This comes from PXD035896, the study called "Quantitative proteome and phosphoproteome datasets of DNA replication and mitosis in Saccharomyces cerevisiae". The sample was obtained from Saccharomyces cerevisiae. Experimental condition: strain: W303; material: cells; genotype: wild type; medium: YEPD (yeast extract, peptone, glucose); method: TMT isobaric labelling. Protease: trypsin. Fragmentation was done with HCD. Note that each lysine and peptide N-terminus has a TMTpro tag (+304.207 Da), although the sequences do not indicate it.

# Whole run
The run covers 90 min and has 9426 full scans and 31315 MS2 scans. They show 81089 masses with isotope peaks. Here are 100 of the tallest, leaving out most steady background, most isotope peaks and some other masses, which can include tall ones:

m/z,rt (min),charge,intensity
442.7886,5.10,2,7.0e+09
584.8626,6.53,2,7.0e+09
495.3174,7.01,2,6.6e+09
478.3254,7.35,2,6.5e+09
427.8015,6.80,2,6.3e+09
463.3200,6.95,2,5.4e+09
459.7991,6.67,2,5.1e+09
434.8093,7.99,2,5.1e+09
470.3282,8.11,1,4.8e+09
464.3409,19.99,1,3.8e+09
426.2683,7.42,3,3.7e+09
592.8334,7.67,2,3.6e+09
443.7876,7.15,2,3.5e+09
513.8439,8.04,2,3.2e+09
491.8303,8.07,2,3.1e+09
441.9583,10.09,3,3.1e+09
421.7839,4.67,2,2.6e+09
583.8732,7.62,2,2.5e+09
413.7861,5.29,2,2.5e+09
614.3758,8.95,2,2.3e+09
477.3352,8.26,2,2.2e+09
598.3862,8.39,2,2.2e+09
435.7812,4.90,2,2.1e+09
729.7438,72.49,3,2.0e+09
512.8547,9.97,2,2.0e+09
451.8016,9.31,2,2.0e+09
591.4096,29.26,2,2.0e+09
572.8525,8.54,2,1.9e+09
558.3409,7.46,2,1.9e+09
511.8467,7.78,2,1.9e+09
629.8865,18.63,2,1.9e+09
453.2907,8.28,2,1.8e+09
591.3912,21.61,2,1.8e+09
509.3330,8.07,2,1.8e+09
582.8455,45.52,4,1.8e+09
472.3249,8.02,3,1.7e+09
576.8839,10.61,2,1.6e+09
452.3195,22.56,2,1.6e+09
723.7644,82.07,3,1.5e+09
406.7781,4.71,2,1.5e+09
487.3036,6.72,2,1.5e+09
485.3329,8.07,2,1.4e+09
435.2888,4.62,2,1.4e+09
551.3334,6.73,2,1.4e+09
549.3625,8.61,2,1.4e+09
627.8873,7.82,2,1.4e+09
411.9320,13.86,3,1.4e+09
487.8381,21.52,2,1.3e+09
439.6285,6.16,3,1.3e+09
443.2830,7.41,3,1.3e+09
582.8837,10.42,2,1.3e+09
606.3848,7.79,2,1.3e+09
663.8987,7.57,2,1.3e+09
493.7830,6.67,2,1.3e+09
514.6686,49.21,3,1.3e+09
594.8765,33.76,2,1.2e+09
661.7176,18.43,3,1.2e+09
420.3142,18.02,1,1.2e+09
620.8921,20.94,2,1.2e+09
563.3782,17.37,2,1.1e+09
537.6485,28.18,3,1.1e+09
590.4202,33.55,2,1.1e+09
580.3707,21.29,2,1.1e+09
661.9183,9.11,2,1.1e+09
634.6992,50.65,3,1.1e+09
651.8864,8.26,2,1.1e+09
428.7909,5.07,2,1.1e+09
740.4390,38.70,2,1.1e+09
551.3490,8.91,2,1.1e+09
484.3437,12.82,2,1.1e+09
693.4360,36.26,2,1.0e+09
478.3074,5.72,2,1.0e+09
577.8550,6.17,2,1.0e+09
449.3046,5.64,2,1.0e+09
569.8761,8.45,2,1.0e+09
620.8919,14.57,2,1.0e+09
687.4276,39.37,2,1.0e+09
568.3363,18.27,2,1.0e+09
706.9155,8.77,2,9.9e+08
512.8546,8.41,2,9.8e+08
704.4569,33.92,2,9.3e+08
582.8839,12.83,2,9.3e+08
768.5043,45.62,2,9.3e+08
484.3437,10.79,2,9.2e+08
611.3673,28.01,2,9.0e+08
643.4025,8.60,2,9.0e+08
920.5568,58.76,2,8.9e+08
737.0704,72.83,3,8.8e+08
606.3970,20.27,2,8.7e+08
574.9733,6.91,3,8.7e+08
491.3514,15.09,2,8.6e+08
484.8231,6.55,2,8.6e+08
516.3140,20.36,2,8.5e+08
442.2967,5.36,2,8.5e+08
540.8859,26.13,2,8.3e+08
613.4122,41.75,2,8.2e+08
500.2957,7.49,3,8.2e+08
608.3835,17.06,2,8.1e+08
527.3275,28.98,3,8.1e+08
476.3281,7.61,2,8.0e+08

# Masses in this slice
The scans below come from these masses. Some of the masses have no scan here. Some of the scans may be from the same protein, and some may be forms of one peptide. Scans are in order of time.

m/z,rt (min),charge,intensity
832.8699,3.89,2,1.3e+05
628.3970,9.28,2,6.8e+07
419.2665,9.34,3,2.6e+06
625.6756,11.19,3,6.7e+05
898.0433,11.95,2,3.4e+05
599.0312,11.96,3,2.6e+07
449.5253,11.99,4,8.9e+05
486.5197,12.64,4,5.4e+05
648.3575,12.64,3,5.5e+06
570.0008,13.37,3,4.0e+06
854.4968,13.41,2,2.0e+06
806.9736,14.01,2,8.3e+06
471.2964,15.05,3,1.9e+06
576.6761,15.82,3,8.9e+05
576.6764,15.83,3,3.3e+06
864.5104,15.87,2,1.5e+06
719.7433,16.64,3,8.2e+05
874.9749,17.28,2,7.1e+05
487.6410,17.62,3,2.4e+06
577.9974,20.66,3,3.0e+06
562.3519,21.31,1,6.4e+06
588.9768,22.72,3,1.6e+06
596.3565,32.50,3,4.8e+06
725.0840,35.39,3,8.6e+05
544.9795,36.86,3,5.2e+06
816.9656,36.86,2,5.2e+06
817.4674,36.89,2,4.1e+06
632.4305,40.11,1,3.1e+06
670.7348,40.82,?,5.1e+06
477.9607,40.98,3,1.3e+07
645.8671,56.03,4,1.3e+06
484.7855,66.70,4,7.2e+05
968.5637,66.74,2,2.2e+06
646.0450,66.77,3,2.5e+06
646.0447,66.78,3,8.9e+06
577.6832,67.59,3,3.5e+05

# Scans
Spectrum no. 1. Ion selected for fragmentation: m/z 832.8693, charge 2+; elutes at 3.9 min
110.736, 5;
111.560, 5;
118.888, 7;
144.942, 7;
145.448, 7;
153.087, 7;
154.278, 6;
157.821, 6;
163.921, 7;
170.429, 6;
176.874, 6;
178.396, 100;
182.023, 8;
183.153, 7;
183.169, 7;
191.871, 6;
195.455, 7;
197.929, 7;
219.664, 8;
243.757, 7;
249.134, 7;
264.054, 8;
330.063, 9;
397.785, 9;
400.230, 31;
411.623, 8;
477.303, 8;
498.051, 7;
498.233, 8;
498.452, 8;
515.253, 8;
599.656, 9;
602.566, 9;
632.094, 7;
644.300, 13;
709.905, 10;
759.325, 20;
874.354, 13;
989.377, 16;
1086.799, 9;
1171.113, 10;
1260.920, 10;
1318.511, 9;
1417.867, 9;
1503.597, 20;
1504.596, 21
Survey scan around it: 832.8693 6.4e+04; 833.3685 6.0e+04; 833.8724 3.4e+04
Rank 1: GQADDDDEDQPR (confidence 0.99)
Assigned peaks: 400.230 -> y3 | 759.325 -> y6 | 989.377 -> y8 | 874.354 -> y7 | 644.300 -> y5 | 498.233 -> y4-NH3 | 515.253 -> y4

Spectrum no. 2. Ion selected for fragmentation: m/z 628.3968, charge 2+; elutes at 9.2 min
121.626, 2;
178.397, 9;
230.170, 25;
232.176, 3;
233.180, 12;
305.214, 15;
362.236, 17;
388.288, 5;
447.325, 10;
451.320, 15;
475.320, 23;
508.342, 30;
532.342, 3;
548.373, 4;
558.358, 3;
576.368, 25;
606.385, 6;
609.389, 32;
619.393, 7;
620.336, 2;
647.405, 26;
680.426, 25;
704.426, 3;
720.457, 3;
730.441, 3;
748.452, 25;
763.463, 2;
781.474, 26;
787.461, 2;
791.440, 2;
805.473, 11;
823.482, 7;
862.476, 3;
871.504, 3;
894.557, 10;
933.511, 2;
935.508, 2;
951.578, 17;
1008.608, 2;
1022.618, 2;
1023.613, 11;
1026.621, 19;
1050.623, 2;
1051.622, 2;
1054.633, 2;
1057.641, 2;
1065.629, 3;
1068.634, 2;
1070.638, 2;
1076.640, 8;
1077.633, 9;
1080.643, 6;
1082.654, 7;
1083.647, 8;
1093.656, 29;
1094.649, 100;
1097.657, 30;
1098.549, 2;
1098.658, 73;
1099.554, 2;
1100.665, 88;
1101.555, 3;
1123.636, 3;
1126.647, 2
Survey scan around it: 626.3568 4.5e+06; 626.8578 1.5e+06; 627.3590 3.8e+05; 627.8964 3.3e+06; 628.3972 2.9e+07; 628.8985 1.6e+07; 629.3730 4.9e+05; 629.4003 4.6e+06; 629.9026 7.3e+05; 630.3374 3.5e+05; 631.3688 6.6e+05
Rank 1: GLTATGK (confidence 0.99)
Assigned peaks: 609.389 -> y3 | 508.342 -> y2 | 781.474 -> y5 | 647.405 -> b4 | 576.368 -> b3 | 680.426 -> y4 | 748.452 -> b5 | 475.320 -> b2 | 362.236 -> b1 | 451.320 -> y1 | 305.214 -> intact tag | 805.473 -> b6 | 894.557 -> y6 | 447.325 -> a2 | 619.393 -> p-H2O²⁺ | 548.373 -> a3 | 730.441 -> b5-H2O | 558.358 -> b3-H2O | 720.457 -> a5 | 763.463 -> y5-H2O | 787.461 -> b6-H2O

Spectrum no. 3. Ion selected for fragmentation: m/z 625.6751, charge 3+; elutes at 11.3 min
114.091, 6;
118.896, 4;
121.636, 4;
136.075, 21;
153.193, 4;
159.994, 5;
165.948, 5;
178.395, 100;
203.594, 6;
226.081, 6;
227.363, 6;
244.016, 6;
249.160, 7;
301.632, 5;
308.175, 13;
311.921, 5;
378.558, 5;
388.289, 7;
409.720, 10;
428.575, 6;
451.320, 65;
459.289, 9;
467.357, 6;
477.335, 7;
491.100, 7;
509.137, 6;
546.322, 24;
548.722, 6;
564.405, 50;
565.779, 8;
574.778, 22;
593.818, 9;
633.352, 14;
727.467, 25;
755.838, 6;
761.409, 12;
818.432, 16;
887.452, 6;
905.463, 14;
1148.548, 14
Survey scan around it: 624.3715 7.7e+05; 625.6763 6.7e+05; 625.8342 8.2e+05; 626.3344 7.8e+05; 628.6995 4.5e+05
Rank 1: PGSSQGSNEYLK (confidence 0.99)
Assigned peaks: 451.320 -> y1 | 564.405 -> y2 | 727.467 -> y3 | 546.322 -> b3 | 136.075 -> immonium Y | 818.432 -> b6 | 633.352 -> b4 | 905.463 -> b7 | 1148.548 -> b9 | 761.409 -> b5 | 459.289 -> b2 | 887.452 -> b7-H2O

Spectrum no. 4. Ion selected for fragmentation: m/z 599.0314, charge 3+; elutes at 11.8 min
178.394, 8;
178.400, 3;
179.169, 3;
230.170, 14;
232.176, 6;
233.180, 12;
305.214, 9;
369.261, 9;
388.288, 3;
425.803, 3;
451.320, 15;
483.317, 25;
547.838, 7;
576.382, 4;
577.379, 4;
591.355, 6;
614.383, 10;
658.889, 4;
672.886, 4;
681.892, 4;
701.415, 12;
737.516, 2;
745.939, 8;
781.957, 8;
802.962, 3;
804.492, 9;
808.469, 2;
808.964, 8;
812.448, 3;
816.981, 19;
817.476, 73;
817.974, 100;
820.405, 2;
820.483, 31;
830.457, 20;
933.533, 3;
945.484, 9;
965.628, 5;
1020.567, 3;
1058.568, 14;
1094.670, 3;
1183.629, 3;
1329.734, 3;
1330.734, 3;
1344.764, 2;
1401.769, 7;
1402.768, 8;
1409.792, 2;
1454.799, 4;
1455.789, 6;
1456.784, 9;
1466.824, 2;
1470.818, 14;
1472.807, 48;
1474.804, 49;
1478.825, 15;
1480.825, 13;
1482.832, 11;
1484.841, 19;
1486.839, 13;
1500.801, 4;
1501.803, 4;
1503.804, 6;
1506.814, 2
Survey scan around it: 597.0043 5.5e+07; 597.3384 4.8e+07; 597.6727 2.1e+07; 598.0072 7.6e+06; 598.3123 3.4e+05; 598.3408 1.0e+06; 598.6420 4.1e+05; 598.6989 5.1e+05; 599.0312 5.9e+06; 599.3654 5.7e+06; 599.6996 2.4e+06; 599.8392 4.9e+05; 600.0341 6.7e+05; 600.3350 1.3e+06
Rank 1: KLDESYK (confidence 0.99)
Assigned peaks: 483.317 -> b3²⁺ | 830.457 -> y4 | 451.320 -> y1 | 1058.568 -> y6 | 701.415 -> y3 | 614.383 -> y2 | 945.484 -> y5 | 369.261 -> b1²⁺ | 305.214 -> intact tag | 547.838 -> b4²⁺ | 591.355 -> b5²⁺ | 965.628 -> b3 | 672.886 -> b6²⁺ | 812.448 -> y4-H2O | 1094.670 -> b4 | 425.803 -> b2²⁺ | 1344.764 -> b6 | 737.516 -> b1

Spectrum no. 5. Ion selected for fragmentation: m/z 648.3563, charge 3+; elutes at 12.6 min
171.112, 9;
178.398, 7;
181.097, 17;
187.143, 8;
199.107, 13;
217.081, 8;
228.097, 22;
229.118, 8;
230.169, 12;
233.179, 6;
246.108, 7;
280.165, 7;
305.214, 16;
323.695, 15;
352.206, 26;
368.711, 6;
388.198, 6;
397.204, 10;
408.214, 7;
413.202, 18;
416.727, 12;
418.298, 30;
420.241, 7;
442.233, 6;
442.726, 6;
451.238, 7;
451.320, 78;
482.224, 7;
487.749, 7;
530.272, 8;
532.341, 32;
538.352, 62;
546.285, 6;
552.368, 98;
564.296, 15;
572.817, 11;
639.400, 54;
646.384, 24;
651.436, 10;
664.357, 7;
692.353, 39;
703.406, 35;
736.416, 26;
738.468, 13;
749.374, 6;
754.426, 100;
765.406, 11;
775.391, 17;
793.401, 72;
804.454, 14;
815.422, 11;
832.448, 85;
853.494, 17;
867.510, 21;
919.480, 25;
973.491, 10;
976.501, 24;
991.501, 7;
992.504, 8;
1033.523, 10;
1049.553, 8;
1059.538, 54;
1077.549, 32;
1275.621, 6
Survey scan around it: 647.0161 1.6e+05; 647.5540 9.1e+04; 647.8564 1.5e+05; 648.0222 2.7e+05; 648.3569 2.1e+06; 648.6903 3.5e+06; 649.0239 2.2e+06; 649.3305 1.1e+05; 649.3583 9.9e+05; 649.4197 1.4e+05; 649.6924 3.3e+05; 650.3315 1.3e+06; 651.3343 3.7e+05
Rank 1: DGSQTPTVDSVTK (confidence 0.99)
Assigned peaks: 552.368 -> y2 | 451.320 -> y1 | 793.401 -> b5 | 692.353 -> b4 | 413.202 -> internal PTVD | 775.391 -> b5-H2O | 853.494 -> y5 | 305.214 -> intact tag | 564.296 -> b3 | 738.468 -> y4 | 765.406 -> a5 | 973.491 -> b7-H2O | 651.436 -> y3 | 992.504 -> b7 13C | 664.357 -> a4 | 991.501 -> b7 | 420.241 -> b1 | 546.285 -> b3-H2O

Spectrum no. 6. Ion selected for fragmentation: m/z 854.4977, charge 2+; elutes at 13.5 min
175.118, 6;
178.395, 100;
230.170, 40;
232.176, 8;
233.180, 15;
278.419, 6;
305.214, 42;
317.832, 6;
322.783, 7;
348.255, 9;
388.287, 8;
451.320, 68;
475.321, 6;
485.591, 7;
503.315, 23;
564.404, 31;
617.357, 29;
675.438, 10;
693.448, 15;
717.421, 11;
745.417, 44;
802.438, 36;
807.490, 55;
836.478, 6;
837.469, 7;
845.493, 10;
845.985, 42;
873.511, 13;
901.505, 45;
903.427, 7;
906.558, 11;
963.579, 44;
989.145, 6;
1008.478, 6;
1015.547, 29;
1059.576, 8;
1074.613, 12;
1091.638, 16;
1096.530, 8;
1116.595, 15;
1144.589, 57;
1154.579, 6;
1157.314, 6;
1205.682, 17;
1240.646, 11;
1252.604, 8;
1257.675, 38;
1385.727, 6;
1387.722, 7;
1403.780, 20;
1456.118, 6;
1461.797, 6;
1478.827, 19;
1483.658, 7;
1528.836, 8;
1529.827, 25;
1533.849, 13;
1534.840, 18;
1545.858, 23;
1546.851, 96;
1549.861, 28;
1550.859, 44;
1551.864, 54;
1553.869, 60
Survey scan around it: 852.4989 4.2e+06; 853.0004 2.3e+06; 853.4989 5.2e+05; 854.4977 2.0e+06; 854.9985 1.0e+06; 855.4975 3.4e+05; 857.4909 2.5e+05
Rank 1: PTNQGVNELK (confidence 0.99)
Assigned peaks: 451.320 -> y1 | 1144.589 -> b8 | 807.490 -> y4 | 901.505 -> b6 | 963.579 -> y6 | 745.417 -> b4 | 845.985 -> p-NH3²⁺ | 305.214 -> intact tag | 1257.675 -> b9 | 802.438 -> b5 | 564.404 -> y2 | 1015.547 -> b7 | 617.357 -> b3 | 503.315 -> b2 | 1205.682 -> y8 | 1091.638 -> y7 | 693.448 -> y3 | 1116.595 -> a8 | 873.511 -> a6 | 1074.613 -> y7-NH3 | 717.421 -> a4 | 1240.646 -> b9-NH3 | 906.558 -> y5 | 675.438 -> y3-H2O | 845.493 -> p-H2O²⁺ | 475.321 -> a2

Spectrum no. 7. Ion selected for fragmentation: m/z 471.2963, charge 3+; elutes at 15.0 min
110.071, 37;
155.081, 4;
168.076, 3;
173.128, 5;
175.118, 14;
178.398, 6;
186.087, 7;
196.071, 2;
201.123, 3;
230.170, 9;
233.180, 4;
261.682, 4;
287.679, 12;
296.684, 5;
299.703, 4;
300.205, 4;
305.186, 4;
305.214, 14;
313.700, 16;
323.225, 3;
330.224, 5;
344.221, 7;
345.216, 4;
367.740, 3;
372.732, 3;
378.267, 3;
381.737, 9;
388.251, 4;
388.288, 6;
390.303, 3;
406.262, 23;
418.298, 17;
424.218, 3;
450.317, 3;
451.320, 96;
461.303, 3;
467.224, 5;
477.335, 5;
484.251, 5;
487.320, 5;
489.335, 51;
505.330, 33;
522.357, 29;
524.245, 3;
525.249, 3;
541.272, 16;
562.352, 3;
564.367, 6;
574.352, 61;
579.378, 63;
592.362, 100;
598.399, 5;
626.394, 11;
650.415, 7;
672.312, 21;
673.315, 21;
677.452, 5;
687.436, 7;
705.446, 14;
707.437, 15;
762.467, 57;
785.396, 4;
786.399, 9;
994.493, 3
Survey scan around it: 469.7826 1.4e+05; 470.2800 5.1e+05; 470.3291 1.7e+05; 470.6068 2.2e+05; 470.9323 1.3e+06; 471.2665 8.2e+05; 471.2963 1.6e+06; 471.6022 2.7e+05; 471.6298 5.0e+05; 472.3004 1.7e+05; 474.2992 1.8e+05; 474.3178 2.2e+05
Rank 1: SISINAAK (confidence 0.70)
Assigned peaks: 592.362 -> b3 | 451.320 -> y1 | 574.352 -> b3-H2O | 505.330 -> b2 | 522.357 -> y2 | 707.437 -> y4 | 705.446 -> b4 | 305.214 -> intact tag | 186.087 -> internal NA | 687.436 -> b4-H2O | 564.367 -> a3 | 173.128 -> internal IS-CO | 477.335 -> a2 | 487.320 -> b2-H2O | 677.452 -> a4 | 261.682 -> y2²⁺ | 201.123 -> internal IS

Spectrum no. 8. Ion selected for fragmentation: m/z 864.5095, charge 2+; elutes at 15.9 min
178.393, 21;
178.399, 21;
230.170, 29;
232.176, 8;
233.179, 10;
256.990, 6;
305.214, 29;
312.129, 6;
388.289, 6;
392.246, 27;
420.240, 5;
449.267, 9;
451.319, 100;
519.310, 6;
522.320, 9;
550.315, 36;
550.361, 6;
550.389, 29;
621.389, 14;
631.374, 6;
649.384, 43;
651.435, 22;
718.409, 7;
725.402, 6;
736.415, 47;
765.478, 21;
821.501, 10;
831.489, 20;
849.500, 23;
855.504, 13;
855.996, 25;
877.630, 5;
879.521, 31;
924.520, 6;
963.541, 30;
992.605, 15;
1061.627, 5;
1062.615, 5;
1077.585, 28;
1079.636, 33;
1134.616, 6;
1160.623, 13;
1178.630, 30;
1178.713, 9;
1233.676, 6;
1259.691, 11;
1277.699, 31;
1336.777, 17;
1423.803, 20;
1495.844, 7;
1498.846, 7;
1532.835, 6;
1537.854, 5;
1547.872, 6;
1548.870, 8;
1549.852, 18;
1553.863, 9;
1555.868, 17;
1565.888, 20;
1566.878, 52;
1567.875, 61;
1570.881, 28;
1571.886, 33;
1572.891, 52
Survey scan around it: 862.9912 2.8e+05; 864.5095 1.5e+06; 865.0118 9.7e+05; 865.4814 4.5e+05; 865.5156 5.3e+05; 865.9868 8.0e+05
Rank 1: SGTVSLNNTVK (confidence 0.99)
Assigned peaks: 451.319 -> y1 | 736.415 -> b5 | 649.384 -> b4 | 550.315 -> b3 | 1079.636 -> y7 | 1277.699 -> b10 | 879.521 -> y5 | 963.541 -> b7 | 1178.630 -> b9 | 550.389 -> y2 | 305.214 -> intact tag | 1077.585 -> b8 | 392.246 -> b1 | 855.996 -> p-NH3²⁺ | 849.500 -> b6 | 651.435 -> y3 | 765.478 -> y4 | 831.489 -> b6-H2O | 1336.777 -> y10 | 992.605 -> y6 | 621.389 -> a4 | 855.504 -> p-H2O²⁺ | 1160.623 -> b9-H2O | 1259.691 -> b10-H2O | 821.501 -> a6 | 1178.713 -> y8 | 449.267 -> b2 | 522.320 -> a3 | 718.409 -> b5-H2O | 631.374 -> b4-H2O | 1061.627 -> y7-H2O | 1062.615 -> y7-NH3

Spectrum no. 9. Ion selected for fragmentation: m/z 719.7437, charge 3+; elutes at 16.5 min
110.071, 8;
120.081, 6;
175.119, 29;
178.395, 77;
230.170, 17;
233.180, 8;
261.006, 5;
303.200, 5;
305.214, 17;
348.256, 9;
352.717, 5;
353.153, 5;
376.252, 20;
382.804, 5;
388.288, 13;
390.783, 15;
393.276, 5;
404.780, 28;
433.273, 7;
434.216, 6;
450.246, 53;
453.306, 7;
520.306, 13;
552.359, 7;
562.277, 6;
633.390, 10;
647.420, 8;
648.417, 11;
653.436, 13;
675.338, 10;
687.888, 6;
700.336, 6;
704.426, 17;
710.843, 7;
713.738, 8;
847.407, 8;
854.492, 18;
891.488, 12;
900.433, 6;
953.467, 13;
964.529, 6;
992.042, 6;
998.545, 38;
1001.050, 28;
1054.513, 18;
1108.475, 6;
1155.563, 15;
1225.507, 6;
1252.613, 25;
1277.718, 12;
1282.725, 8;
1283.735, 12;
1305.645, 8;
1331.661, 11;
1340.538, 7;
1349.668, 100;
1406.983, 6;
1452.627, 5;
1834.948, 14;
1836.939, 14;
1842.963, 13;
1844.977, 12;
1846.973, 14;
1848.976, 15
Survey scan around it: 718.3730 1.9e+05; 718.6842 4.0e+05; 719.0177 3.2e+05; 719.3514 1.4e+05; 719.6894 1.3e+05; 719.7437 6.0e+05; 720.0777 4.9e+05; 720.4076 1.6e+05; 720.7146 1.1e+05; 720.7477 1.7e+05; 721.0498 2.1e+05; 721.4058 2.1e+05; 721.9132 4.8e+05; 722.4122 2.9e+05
Rank 1: AKPPTTSTSLDFQR (confidence 0.99)
Assigned peaks: 1349.668 -> y12 | 450.246 -> y3 | 175.119 -> y1 | 404.780 -> b2²⁺ | 1252.613 -> y11 | 376.252 -> b1 | 1054.513 -> y9 | 854.492 -> b11²⁺ | 305.214 -> intact tag | 1155.563 -> y10 | 953.467 -> y8 | 891.488 -> y13²⁺ | 1331.661 -> y12-H2O | 675.338 -> y12²⁺ | 348.256 -> a1 | 713.738 -> p-H2O³⁺ | 552.359 -> b5²⁺ | 453.306 -> b3²⁺ | 120.081 -> immonium F

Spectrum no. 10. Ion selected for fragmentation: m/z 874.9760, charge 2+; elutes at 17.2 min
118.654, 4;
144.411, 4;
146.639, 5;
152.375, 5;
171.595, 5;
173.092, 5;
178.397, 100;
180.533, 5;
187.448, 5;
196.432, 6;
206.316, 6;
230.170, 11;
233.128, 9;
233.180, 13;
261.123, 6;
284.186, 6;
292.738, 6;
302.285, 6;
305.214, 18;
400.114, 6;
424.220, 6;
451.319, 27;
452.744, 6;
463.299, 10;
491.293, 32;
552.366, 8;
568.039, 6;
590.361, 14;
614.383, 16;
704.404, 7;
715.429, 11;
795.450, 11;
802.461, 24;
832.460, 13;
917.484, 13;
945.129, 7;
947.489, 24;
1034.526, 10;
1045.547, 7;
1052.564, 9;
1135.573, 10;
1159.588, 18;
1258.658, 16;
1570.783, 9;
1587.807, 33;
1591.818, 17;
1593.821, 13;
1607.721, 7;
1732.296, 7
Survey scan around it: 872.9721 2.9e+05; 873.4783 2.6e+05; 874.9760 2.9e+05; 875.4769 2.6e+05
Rank 1: WVNQDSTYK (confidence 0.99)
Assigned peaks: 491.293 -> b1 | 451.319 -> y1 | 802.461 -> y4 | 947.489 -> b5 | 305.214 -> intact tag | 1159.588 -> y7 | 1258.658 -> y8 | 614.383 -> y2 | 590.361 -> b2 | 917.484 -> y5 | 832.460 -> b4 | 715.429 -> y3 | 1135.573 -> b7 | 463.299 -> a1 | 1034.526 -> b6 | 704.404 -> b3 | 1045.547 -> y6

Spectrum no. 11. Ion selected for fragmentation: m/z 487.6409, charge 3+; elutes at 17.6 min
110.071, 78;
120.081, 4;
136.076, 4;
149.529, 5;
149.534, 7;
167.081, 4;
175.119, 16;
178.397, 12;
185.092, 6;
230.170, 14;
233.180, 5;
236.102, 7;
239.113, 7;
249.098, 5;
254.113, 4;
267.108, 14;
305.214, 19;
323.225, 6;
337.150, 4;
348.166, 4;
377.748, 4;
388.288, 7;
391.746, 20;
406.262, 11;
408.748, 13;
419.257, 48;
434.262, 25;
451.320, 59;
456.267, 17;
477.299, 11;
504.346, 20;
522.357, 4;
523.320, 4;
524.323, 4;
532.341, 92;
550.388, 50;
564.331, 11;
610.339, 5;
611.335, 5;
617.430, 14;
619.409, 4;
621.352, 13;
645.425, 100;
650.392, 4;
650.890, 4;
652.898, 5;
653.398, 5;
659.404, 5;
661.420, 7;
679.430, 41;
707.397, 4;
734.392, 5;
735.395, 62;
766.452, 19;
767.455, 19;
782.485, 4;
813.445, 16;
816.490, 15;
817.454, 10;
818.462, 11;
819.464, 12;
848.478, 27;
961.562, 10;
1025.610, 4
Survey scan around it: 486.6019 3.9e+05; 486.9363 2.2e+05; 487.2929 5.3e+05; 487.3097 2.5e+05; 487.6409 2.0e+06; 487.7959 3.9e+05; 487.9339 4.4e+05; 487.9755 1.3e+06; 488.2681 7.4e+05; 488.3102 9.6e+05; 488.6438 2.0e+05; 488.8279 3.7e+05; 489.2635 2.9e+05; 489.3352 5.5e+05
Rank 1: NLLHEVK (confidence 0.95)
Assigned peaks: 645.425 -> b3 | 532.341 -> b2 | 110.071 -> immonium H | 451.320 -> y1 | 550.388 -> y2 | 419.257 -> b1 | 679.430 -> y3 | 504.346 -> a2 | 391.746 -> b4²⁺ | 305.214 -> intact tag | 456.267 -> b5²⁺ | 816.490 -> y4 | 267.108 -> internal HE | 617.430 -> a3 | 408.748 -> y4²⁺ | 239.113 -> internal HE-CO | 661.420 -> y3-H2O | 249.098 -> internal HE-H2O | 782.485 -> b4

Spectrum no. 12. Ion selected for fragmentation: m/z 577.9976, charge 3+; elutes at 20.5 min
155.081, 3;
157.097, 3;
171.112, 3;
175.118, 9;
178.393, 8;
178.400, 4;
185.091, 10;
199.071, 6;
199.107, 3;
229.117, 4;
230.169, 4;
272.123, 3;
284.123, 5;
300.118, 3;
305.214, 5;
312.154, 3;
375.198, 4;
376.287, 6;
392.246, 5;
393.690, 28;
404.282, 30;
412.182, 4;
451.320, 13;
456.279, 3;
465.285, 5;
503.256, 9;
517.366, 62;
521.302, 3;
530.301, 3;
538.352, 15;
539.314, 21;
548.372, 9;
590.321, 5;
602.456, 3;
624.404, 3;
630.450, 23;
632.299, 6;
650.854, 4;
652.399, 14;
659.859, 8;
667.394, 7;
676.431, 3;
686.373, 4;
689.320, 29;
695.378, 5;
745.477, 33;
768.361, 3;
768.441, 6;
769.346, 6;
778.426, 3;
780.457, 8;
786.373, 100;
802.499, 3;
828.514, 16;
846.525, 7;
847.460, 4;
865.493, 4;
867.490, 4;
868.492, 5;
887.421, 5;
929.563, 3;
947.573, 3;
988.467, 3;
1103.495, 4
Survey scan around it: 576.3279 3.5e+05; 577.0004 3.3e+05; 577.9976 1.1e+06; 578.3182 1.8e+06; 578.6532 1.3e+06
Rank 1: SFIQSPTESK (confidence 0.99)
Assigned peaks: 539.314 -> b2 | 538.352 -> y2 | 652.399 -> b3 | 451.320 -> y1 | 780.457 -> b4 | 667.394 -> y3 | 768.441 -> y4 | 392.246 -> b1 | 305.214 -> intact tag | 868.492 -> b5 13C | 867.490 -> b5 | 865.493 -> y5 | 624.404 -> a3 | 521.302 -> b2-H2O

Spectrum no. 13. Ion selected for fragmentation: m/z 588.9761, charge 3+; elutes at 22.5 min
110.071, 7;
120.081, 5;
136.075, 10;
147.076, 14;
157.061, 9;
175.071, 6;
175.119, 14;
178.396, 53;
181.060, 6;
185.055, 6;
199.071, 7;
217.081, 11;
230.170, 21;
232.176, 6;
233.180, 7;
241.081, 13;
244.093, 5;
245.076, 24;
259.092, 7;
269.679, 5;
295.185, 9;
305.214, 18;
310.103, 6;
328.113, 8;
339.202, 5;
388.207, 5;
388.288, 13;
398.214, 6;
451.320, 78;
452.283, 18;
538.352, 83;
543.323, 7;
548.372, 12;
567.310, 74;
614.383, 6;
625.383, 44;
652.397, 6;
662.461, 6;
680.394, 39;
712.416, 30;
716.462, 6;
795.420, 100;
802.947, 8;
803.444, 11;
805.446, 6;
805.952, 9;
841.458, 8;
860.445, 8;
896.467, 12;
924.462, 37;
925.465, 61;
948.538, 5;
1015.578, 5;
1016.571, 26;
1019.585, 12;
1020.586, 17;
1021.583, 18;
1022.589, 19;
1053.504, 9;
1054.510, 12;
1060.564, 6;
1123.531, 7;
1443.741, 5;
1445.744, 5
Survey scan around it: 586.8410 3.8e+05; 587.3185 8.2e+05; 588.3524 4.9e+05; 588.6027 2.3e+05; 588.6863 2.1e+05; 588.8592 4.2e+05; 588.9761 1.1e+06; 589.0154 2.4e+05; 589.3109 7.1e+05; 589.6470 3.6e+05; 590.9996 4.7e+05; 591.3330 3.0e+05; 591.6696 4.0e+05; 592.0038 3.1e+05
Rank 1: FDLDEESSSK (confidence 0.99)
Assigned peaks: 795.420 -> b4 | 538.352 -> y2 | 451.320 -> y1 | 567.310 -> b2 | 625.383 -> y3 | 680.394 -> b3 | 924.462 -> b5 | 712.416 -> y4 | 245.076 -> internal DE | 452.283 -> b1 | 305.214 -> intact tag | 147.076 -> internal SS-CO | 241.081 -> internal EE-H2O | 1054.510 -> b6 13C | 896.467 -> a5 | 217.081 -> internal ES | 1053.504 -> b6 | 157.061 -> internal SS-H2O | 841.458 -> y5 | 259.092 -> internal EE | 199.071 -> internal ES-H2O | 652.397 -> a3 | 175.071 -> internal SS | 269.679 -> y2²⁺ | 120.081 -> immonium F

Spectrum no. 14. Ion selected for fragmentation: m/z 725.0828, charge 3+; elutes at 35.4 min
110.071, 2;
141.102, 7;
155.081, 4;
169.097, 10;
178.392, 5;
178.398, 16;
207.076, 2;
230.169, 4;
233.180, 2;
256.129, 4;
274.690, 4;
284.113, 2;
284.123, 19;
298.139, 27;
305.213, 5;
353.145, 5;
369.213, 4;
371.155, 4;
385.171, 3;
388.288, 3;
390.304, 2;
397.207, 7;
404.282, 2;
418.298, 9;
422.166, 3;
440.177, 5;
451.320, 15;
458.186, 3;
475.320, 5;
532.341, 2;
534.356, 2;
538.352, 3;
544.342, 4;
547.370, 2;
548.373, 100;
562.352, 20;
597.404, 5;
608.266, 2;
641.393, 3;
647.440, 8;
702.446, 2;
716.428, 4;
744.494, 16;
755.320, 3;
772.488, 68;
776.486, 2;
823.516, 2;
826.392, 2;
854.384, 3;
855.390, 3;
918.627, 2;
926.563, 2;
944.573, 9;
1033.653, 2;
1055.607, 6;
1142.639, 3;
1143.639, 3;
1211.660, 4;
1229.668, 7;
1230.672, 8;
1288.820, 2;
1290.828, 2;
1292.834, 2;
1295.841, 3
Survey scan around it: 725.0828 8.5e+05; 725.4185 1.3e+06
Rank 1: LGSPIPGESSPAEVPK (confidence 0.99)
Assigned peaks: 548.373 -> y2 | 772.488 -> b5 | 298.139 -> internal PAE | 562.352 -> b3 | 284.123 -> internal PGE | 744.494 -> a5 | 451.320 -> y1 | 169.097 -> internal PA | 418.298 -> b1 | 944.573 -> y6 | 647.440 -> y3 | 1230.672 -> b10 13C | 141.102 -> internal PA-CO | 397.207 -> internal IPGE | 1229.668 -> b10 | 1055.607 -> b8 | 305.213 -> intact tag | 475.320 -> b2 | 1211.660 -> b10-H2O | 155.081 -> internal PG | 256.129 -> internal SPA | 274.690 -> y2²⁺ | 371.155 -> internal PGES | 544.342 -> b3-H2O | 641.393 -> b4-H2O | 1143.639 -> b9 13C | 458.186 -> internal PGESS | 1142.639 -> b9 | 385.171 -> internal SPAE | 926.563 -> b7 | 390.304 -> a1 | 534.356 -> a3 | 776.486 -> y4

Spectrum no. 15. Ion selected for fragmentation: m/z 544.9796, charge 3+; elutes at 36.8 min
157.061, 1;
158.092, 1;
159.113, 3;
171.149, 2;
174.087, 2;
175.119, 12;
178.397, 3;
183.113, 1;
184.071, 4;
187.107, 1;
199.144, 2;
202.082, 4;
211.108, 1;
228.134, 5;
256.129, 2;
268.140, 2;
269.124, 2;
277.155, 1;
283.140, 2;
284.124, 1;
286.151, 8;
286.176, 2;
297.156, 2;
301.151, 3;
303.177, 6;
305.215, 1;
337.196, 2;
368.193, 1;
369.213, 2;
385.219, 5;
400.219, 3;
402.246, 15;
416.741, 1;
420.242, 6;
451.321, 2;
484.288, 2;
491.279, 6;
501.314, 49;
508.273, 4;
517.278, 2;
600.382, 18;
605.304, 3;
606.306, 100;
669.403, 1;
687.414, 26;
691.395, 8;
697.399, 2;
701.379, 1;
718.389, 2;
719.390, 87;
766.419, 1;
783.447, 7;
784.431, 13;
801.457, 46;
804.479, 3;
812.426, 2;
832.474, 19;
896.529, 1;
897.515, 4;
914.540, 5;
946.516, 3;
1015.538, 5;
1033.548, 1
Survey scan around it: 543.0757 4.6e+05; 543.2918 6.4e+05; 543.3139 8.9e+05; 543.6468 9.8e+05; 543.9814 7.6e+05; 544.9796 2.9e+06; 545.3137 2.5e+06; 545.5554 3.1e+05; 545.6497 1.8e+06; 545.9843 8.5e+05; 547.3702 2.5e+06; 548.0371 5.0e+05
Rank 1: DADLLNSVVVQR (confidence 0.99)
Assigned peaks: 606.306 -> b3 | 719.390 -> b4 | 501.314 -> y4 | 801.457 -> y7 | 687.414 -> y6 | 832.474 -> b5 | 600.382 -> y5 | 402.246 -> y3 | 784.431 -> y7-NH3 | 175.119 -> y1 | 691.395 -> a4 | 286.151 -> y2-NH3 | 783.447 -> y7-H2O | 491.279 -> b2 | 303.177 -> y2 | 420.242 -> b1 | 1015.538 -> b7-H2O | 914.540 -> y8 | 228.134 -> internal LN | 385.219 -> y3-NH3 | 897.515 -> y8-NH3 | 202.082 -> internal NS | 184.071 -> internal NS-H2O | 301.151 -> internal NSV | 804.479 -> a5 | 400.219 -> internal NSVV | 159.113 -> internal SV-CO | 946.516 -> b6 | 171.149 -> internal VV-CO | 283.140 -> internal NSV-H2O | 484.288 -> y4-NH3 | 199.144 -> internal VV | 174.087 -> internal NS-CO | 286.176 -> internal SVV | 187.107 -> internal SV | 305.215 -> intact tag | 1033.548 -> b7 | 896.529 -> y8-H2O | 701.379 -> b4-H2O | 158.092 -> y1-NH3 | 669.403 -> y6-H2O

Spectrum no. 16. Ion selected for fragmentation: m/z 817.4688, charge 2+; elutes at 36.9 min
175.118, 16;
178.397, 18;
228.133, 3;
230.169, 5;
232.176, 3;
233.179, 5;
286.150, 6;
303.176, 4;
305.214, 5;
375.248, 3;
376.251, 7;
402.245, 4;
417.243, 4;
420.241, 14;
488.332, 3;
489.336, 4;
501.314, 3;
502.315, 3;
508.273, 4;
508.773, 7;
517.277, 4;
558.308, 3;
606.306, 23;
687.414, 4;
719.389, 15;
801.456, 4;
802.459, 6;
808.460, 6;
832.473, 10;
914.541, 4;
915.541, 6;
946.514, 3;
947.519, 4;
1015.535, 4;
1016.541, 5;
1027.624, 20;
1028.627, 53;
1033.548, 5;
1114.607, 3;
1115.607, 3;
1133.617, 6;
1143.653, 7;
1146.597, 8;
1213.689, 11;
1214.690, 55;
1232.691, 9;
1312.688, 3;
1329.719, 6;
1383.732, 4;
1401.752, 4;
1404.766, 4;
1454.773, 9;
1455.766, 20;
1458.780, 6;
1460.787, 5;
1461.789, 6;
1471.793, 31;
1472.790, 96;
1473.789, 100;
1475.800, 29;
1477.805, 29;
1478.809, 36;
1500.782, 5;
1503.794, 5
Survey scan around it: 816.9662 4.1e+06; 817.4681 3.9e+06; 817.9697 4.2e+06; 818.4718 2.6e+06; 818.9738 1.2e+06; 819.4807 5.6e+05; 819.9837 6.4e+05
Rank 1: DADLLNSVVVQR selected as M+1 (confidence 0.99)
Assigned peaks: 1214.690 -> y11 13C | 1028.627 -> y9 13C | 606.306 -> b3 | 1027.624 -> y9 | 175.118 -> y1 | 719.389 -> b4 | 420.241 -> b1 | 1213.689 -> y11 | 832.473 -> b5 | 808.460 -> p-NH3²⁺ | 802.459 -> y7 13C | 915.541 -> y8 13C | 286.150 -> y2-NH3 | 1033.548 -> b7 | 1016.541 -> b7-H2O 13C | 305.214 -> intact tag | 1015.535 -> b7-H2O | 687.414 -> y6 | 402.245 -> y3 | 947.519 -> b6 13C | 801.456 -> y7 | 303.176 -> y2 | 914.541 -> y8 | 946.514 -> b6 | 1115.607 -> b8-H2O 13C | 1114.607 -> b8-H2O | 502.315 -> y4 13C | 501.314 -> y4

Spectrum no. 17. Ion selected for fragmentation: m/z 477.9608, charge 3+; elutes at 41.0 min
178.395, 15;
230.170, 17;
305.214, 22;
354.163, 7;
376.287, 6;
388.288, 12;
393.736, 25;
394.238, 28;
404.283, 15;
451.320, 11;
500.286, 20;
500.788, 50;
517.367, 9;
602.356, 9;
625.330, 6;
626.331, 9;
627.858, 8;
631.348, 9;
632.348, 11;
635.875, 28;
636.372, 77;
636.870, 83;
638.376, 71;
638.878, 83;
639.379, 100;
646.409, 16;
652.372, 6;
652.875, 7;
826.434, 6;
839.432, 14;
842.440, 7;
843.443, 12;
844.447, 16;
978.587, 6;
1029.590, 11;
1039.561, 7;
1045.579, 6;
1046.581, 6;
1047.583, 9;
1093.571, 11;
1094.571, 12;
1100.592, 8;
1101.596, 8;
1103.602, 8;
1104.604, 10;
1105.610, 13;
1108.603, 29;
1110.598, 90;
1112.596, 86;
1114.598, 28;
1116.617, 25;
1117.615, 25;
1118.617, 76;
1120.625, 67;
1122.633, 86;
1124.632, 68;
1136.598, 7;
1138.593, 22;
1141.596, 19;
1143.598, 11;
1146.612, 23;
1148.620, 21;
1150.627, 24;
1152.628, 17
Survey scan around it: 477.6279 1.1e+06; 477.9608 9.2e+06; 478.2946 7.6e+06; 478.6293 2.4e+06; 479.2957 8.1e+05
Rank 1: VLESFTK (confidence 0.85)
Assigned peaks: 393.736 -> y4²⁺ | 305.214 -> intact tag | 646.409 -> b3 | 404.283 -> b1 | 451.320 -> y1 | 517.367 -> b2 | 376.287 -> a1

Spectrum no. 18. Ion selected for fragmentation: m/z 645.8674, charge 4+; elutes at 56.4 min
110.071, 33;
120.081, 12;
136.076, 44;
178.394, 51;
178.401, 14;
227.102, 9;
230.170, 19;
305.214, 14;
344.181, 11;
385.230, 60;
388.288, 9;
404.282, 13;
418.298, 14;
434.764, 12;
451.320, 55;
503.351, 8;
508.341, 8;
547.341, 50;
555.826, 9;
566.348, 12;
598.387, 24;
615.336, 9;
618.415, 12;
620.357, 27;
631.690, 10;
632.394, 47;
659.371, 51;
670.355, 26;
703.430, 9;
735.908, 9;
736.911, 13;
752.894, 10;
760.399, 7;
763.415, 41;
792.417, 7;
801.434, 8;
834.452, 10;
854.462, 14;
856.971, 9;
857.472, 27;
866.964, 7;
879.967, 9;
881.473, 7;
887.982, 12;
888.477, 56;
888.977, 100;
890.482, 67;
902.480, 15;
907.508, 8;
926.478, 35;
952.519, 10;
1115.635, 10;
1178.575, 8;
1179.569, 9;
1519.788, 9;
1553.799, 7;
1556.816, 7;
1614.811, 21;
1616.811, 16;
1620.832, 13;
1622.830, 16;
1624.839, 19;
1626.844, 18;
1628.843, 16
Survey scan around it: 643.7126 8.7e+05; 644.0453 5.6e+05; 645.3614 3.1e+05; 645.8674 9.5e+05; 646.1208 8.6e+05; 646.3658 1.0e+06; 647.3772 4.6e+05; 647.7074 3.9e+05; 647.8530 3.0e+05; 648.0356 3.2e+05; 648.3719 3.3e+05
Rank 1: no reliable match

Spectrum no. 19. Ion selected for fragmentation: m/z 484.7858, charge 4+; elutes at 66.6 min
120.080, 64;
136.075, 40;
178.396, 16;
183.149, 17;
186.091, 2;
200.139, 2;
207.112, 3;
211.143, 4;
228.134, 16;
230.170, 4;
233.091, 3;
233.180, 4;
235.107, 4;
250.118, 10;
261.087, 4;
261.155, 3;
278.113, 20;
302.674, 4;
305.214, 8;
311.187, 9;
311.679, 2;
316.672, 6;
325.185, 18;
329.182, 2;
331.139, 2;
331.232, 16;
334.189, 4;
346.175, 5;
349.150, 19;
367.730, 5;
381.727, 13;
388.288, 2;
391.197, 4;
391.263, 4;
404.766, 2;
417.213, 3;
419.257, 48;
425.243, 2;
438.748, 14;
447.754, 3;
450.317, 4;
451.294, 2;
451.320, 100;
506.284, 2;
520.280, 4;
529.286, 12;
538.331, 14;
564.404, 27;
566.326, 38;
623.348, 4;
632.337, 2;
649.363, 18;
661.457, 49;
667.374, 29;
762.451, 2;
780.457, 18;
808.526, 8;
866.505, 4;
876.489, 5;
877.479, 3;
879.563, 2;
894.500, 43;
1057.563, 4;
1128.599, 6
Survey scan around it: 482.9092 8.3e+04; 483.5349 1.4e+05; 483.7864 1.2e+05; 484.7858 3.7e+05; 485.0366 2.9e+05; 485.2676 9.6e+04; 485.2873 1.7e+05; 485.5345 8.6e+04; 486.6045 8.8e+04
Rank 1: NFTLNYAFPIK (confidence 0.99)
Assigned peaks: 451.320 -> y1 | 120.080 -> immonium F | 661.457 -> y3 | 419.257 -> b1 | 894.500 -> b5 | 136.075 -> immonium Y | 566.326 -> b2 | 667.374 -> b3 | 564.404 -> y2 | 278.113 -> internal NY | 349.150 -> internal NYA | 780.457 -> b4 | 649.363 -> b3-H2O | 183.149 -> internal PI-CO | 228.134 -> internal LN | 331.232 -> y3²⁺ | 538.331 -> a2 | 250.118 -> internal NY-CO | 305.214 -> intact tag | 808.526 -> y4 | 1128.599 -> b7 | 876.489 -> b5-H2O | 235.107 -> internal YA | 391.263 -> a1 | 211.143 -> internal PI | 391.197 -> internal LNY | 1057.563 -> b6 | 866.505 -> a5 | 877.479 -> b5-NH3 | 207.112 -> internal YA-CO | 329.182 -> internal TLN | 879.563 -> y5 | 404.766 -> y4²⁺ | 762.451 -> b4-H2O | 200.139 -> internal LN-CO

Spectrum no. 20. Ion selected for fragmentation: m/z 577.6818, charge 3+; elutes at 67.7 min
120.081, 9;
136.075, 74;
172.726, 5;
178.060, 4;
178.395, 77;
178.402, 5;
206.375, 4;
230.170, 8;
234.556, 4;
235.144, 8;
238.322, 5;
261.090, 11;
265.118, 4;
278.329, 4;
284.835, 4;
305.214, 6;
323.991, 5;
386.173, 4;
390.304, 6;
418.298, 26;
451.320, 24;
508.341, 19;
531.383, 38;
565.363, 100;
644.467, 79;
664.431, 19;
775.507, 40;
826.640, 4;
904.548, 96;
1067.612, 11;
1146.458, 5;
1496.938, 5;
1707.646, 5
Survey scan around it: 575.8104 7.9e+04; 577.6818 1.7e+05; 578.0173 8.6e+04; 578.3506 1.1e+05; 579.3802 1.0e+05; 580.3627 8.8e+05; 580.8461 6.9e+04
Rank 1: ILIMEYVGGK (confidence 0.99)
Assigned peaks: 565.363 -> y3 | 904.548 -> b5 | 644.467 -> b3 | 136.075 -> immonium Y | 775.507 -> b4 | 531.383 -> b2 | 418.298 -> b1 | 451.320 -> y1 | 664.431 -> y4 | 508.341 -> y2 | 1067.612 -> b6 | 261.090 -> internal ME | 305.214 -> intact tag | 390.304 -> a1

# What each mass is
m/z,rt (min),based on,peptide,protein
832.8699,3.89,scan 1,GQADDDDEDQPR,SHP1
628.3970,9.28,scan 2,GLTATGK,RPL15A (or a close relative)
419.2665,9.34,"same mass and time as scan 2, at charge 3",GLTATGK,RPL15A (or a close relative)
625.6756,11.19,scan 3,PGSSQGSNEYLK,SHP1
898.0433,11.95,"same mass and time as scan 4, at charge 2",KLDESYK,SHP1
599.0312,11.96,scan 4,KLDESYK,SHP1
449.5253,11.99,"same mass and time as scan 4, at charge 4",KLDESYK,SHP1
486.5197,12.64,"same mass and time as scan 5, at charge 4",DGSQTPTVDSVTK,TFG1
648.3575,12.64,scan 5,DGSQTPTVDSVTK,TFG1
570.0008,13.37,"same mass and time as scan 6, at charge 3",PTNQGVNELK,RPL15A (or a close relative)
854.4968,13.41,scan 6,PTNQGVNELK,RPL15A (or a close relative)
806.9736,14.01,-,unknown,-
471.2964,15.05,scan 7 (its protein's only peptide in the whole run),SISINAAK (uncertain),"NRP1, if the peptide is right (rests on one peptide)"
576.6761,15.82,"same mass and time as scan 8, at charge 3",SGTVSLNNTVK,TFG1
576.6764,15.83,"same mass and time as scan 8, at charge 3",SGTVSLNNTVK,TFG1
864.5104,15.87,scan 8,SGTVSLNNTVK,TFG1
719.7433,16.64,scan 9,AKPPTTSTSLDFQR,ENT4
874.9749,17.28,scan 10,WVNQDSTYK,RPL15A (or a close relative)
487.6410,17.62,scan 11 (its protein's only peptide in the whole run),NLLHEVK,RLM1 (rests on one peptide)
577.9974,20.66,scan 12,SFIQSPTESK,ENT4
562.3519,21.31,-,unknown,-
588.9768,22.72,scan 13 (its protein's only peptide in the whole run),FDLDEESSSK,SPP2 (rests on one peptide)
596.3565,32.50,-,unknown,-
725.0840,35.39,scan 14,LGSPIPGESSPAEVPK,SHP1
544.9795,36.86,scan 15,DADLLNSVVVQR,SHP1
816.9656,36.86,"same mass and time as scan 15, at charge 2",DADLLNSVVVQR,SHP1
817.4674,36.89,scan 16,DADLLNSVVVQR selected as M+1,SHP1
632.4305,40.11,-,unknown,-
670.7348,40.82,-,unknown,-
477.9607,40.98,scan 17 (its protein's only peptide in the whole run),VLESFTK,MRX9 (rests on one peptide)
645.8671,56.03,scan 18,unknown,-
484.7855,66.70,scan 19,NFTLNYAFPIK,SHP1
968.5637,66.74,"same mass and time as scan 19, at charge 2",NFTLNYAFPIK,SHP1
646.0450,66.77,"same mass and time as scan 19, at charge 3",NFTLNYAFPIK,SHP1
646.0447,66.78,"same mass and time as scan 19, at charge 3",NFTLNYAFPIK,SHP1
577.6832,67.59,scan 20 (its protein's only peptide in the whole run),ILIMEYVGGK,MCP2 (rests on one peptide)

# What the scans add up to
- Scans 1, 3, 4, 14, 15, 16 and 19: 6 peptides of UBX domain-containing protein 1 (SHP1, P34223). These scans cover residues 91-102, 135-146, 291-297, 313-328, 389-399 and 410-421 of its 423 residues.
- Scans 2, 6 and 10: 3 peptides of Large ribosomal subunit protein eL15A (RPL15A, P05748). These scans cover residues 84-93, 120-128 and 163-169 of its 204 residues. Each could also come from a close relative.
- Scans 5 and 8: 2 peptides of Transcription initiation factor IIF subunit alpha (TFG1, P41895). These scans cover residues 185-208 of its 735 residues.
- Scans 9 and 12: 2 peptides of Epsin-4 (ENT4, Q07872). These scans cover residues 9-18 and 187-200 of its 247 residues.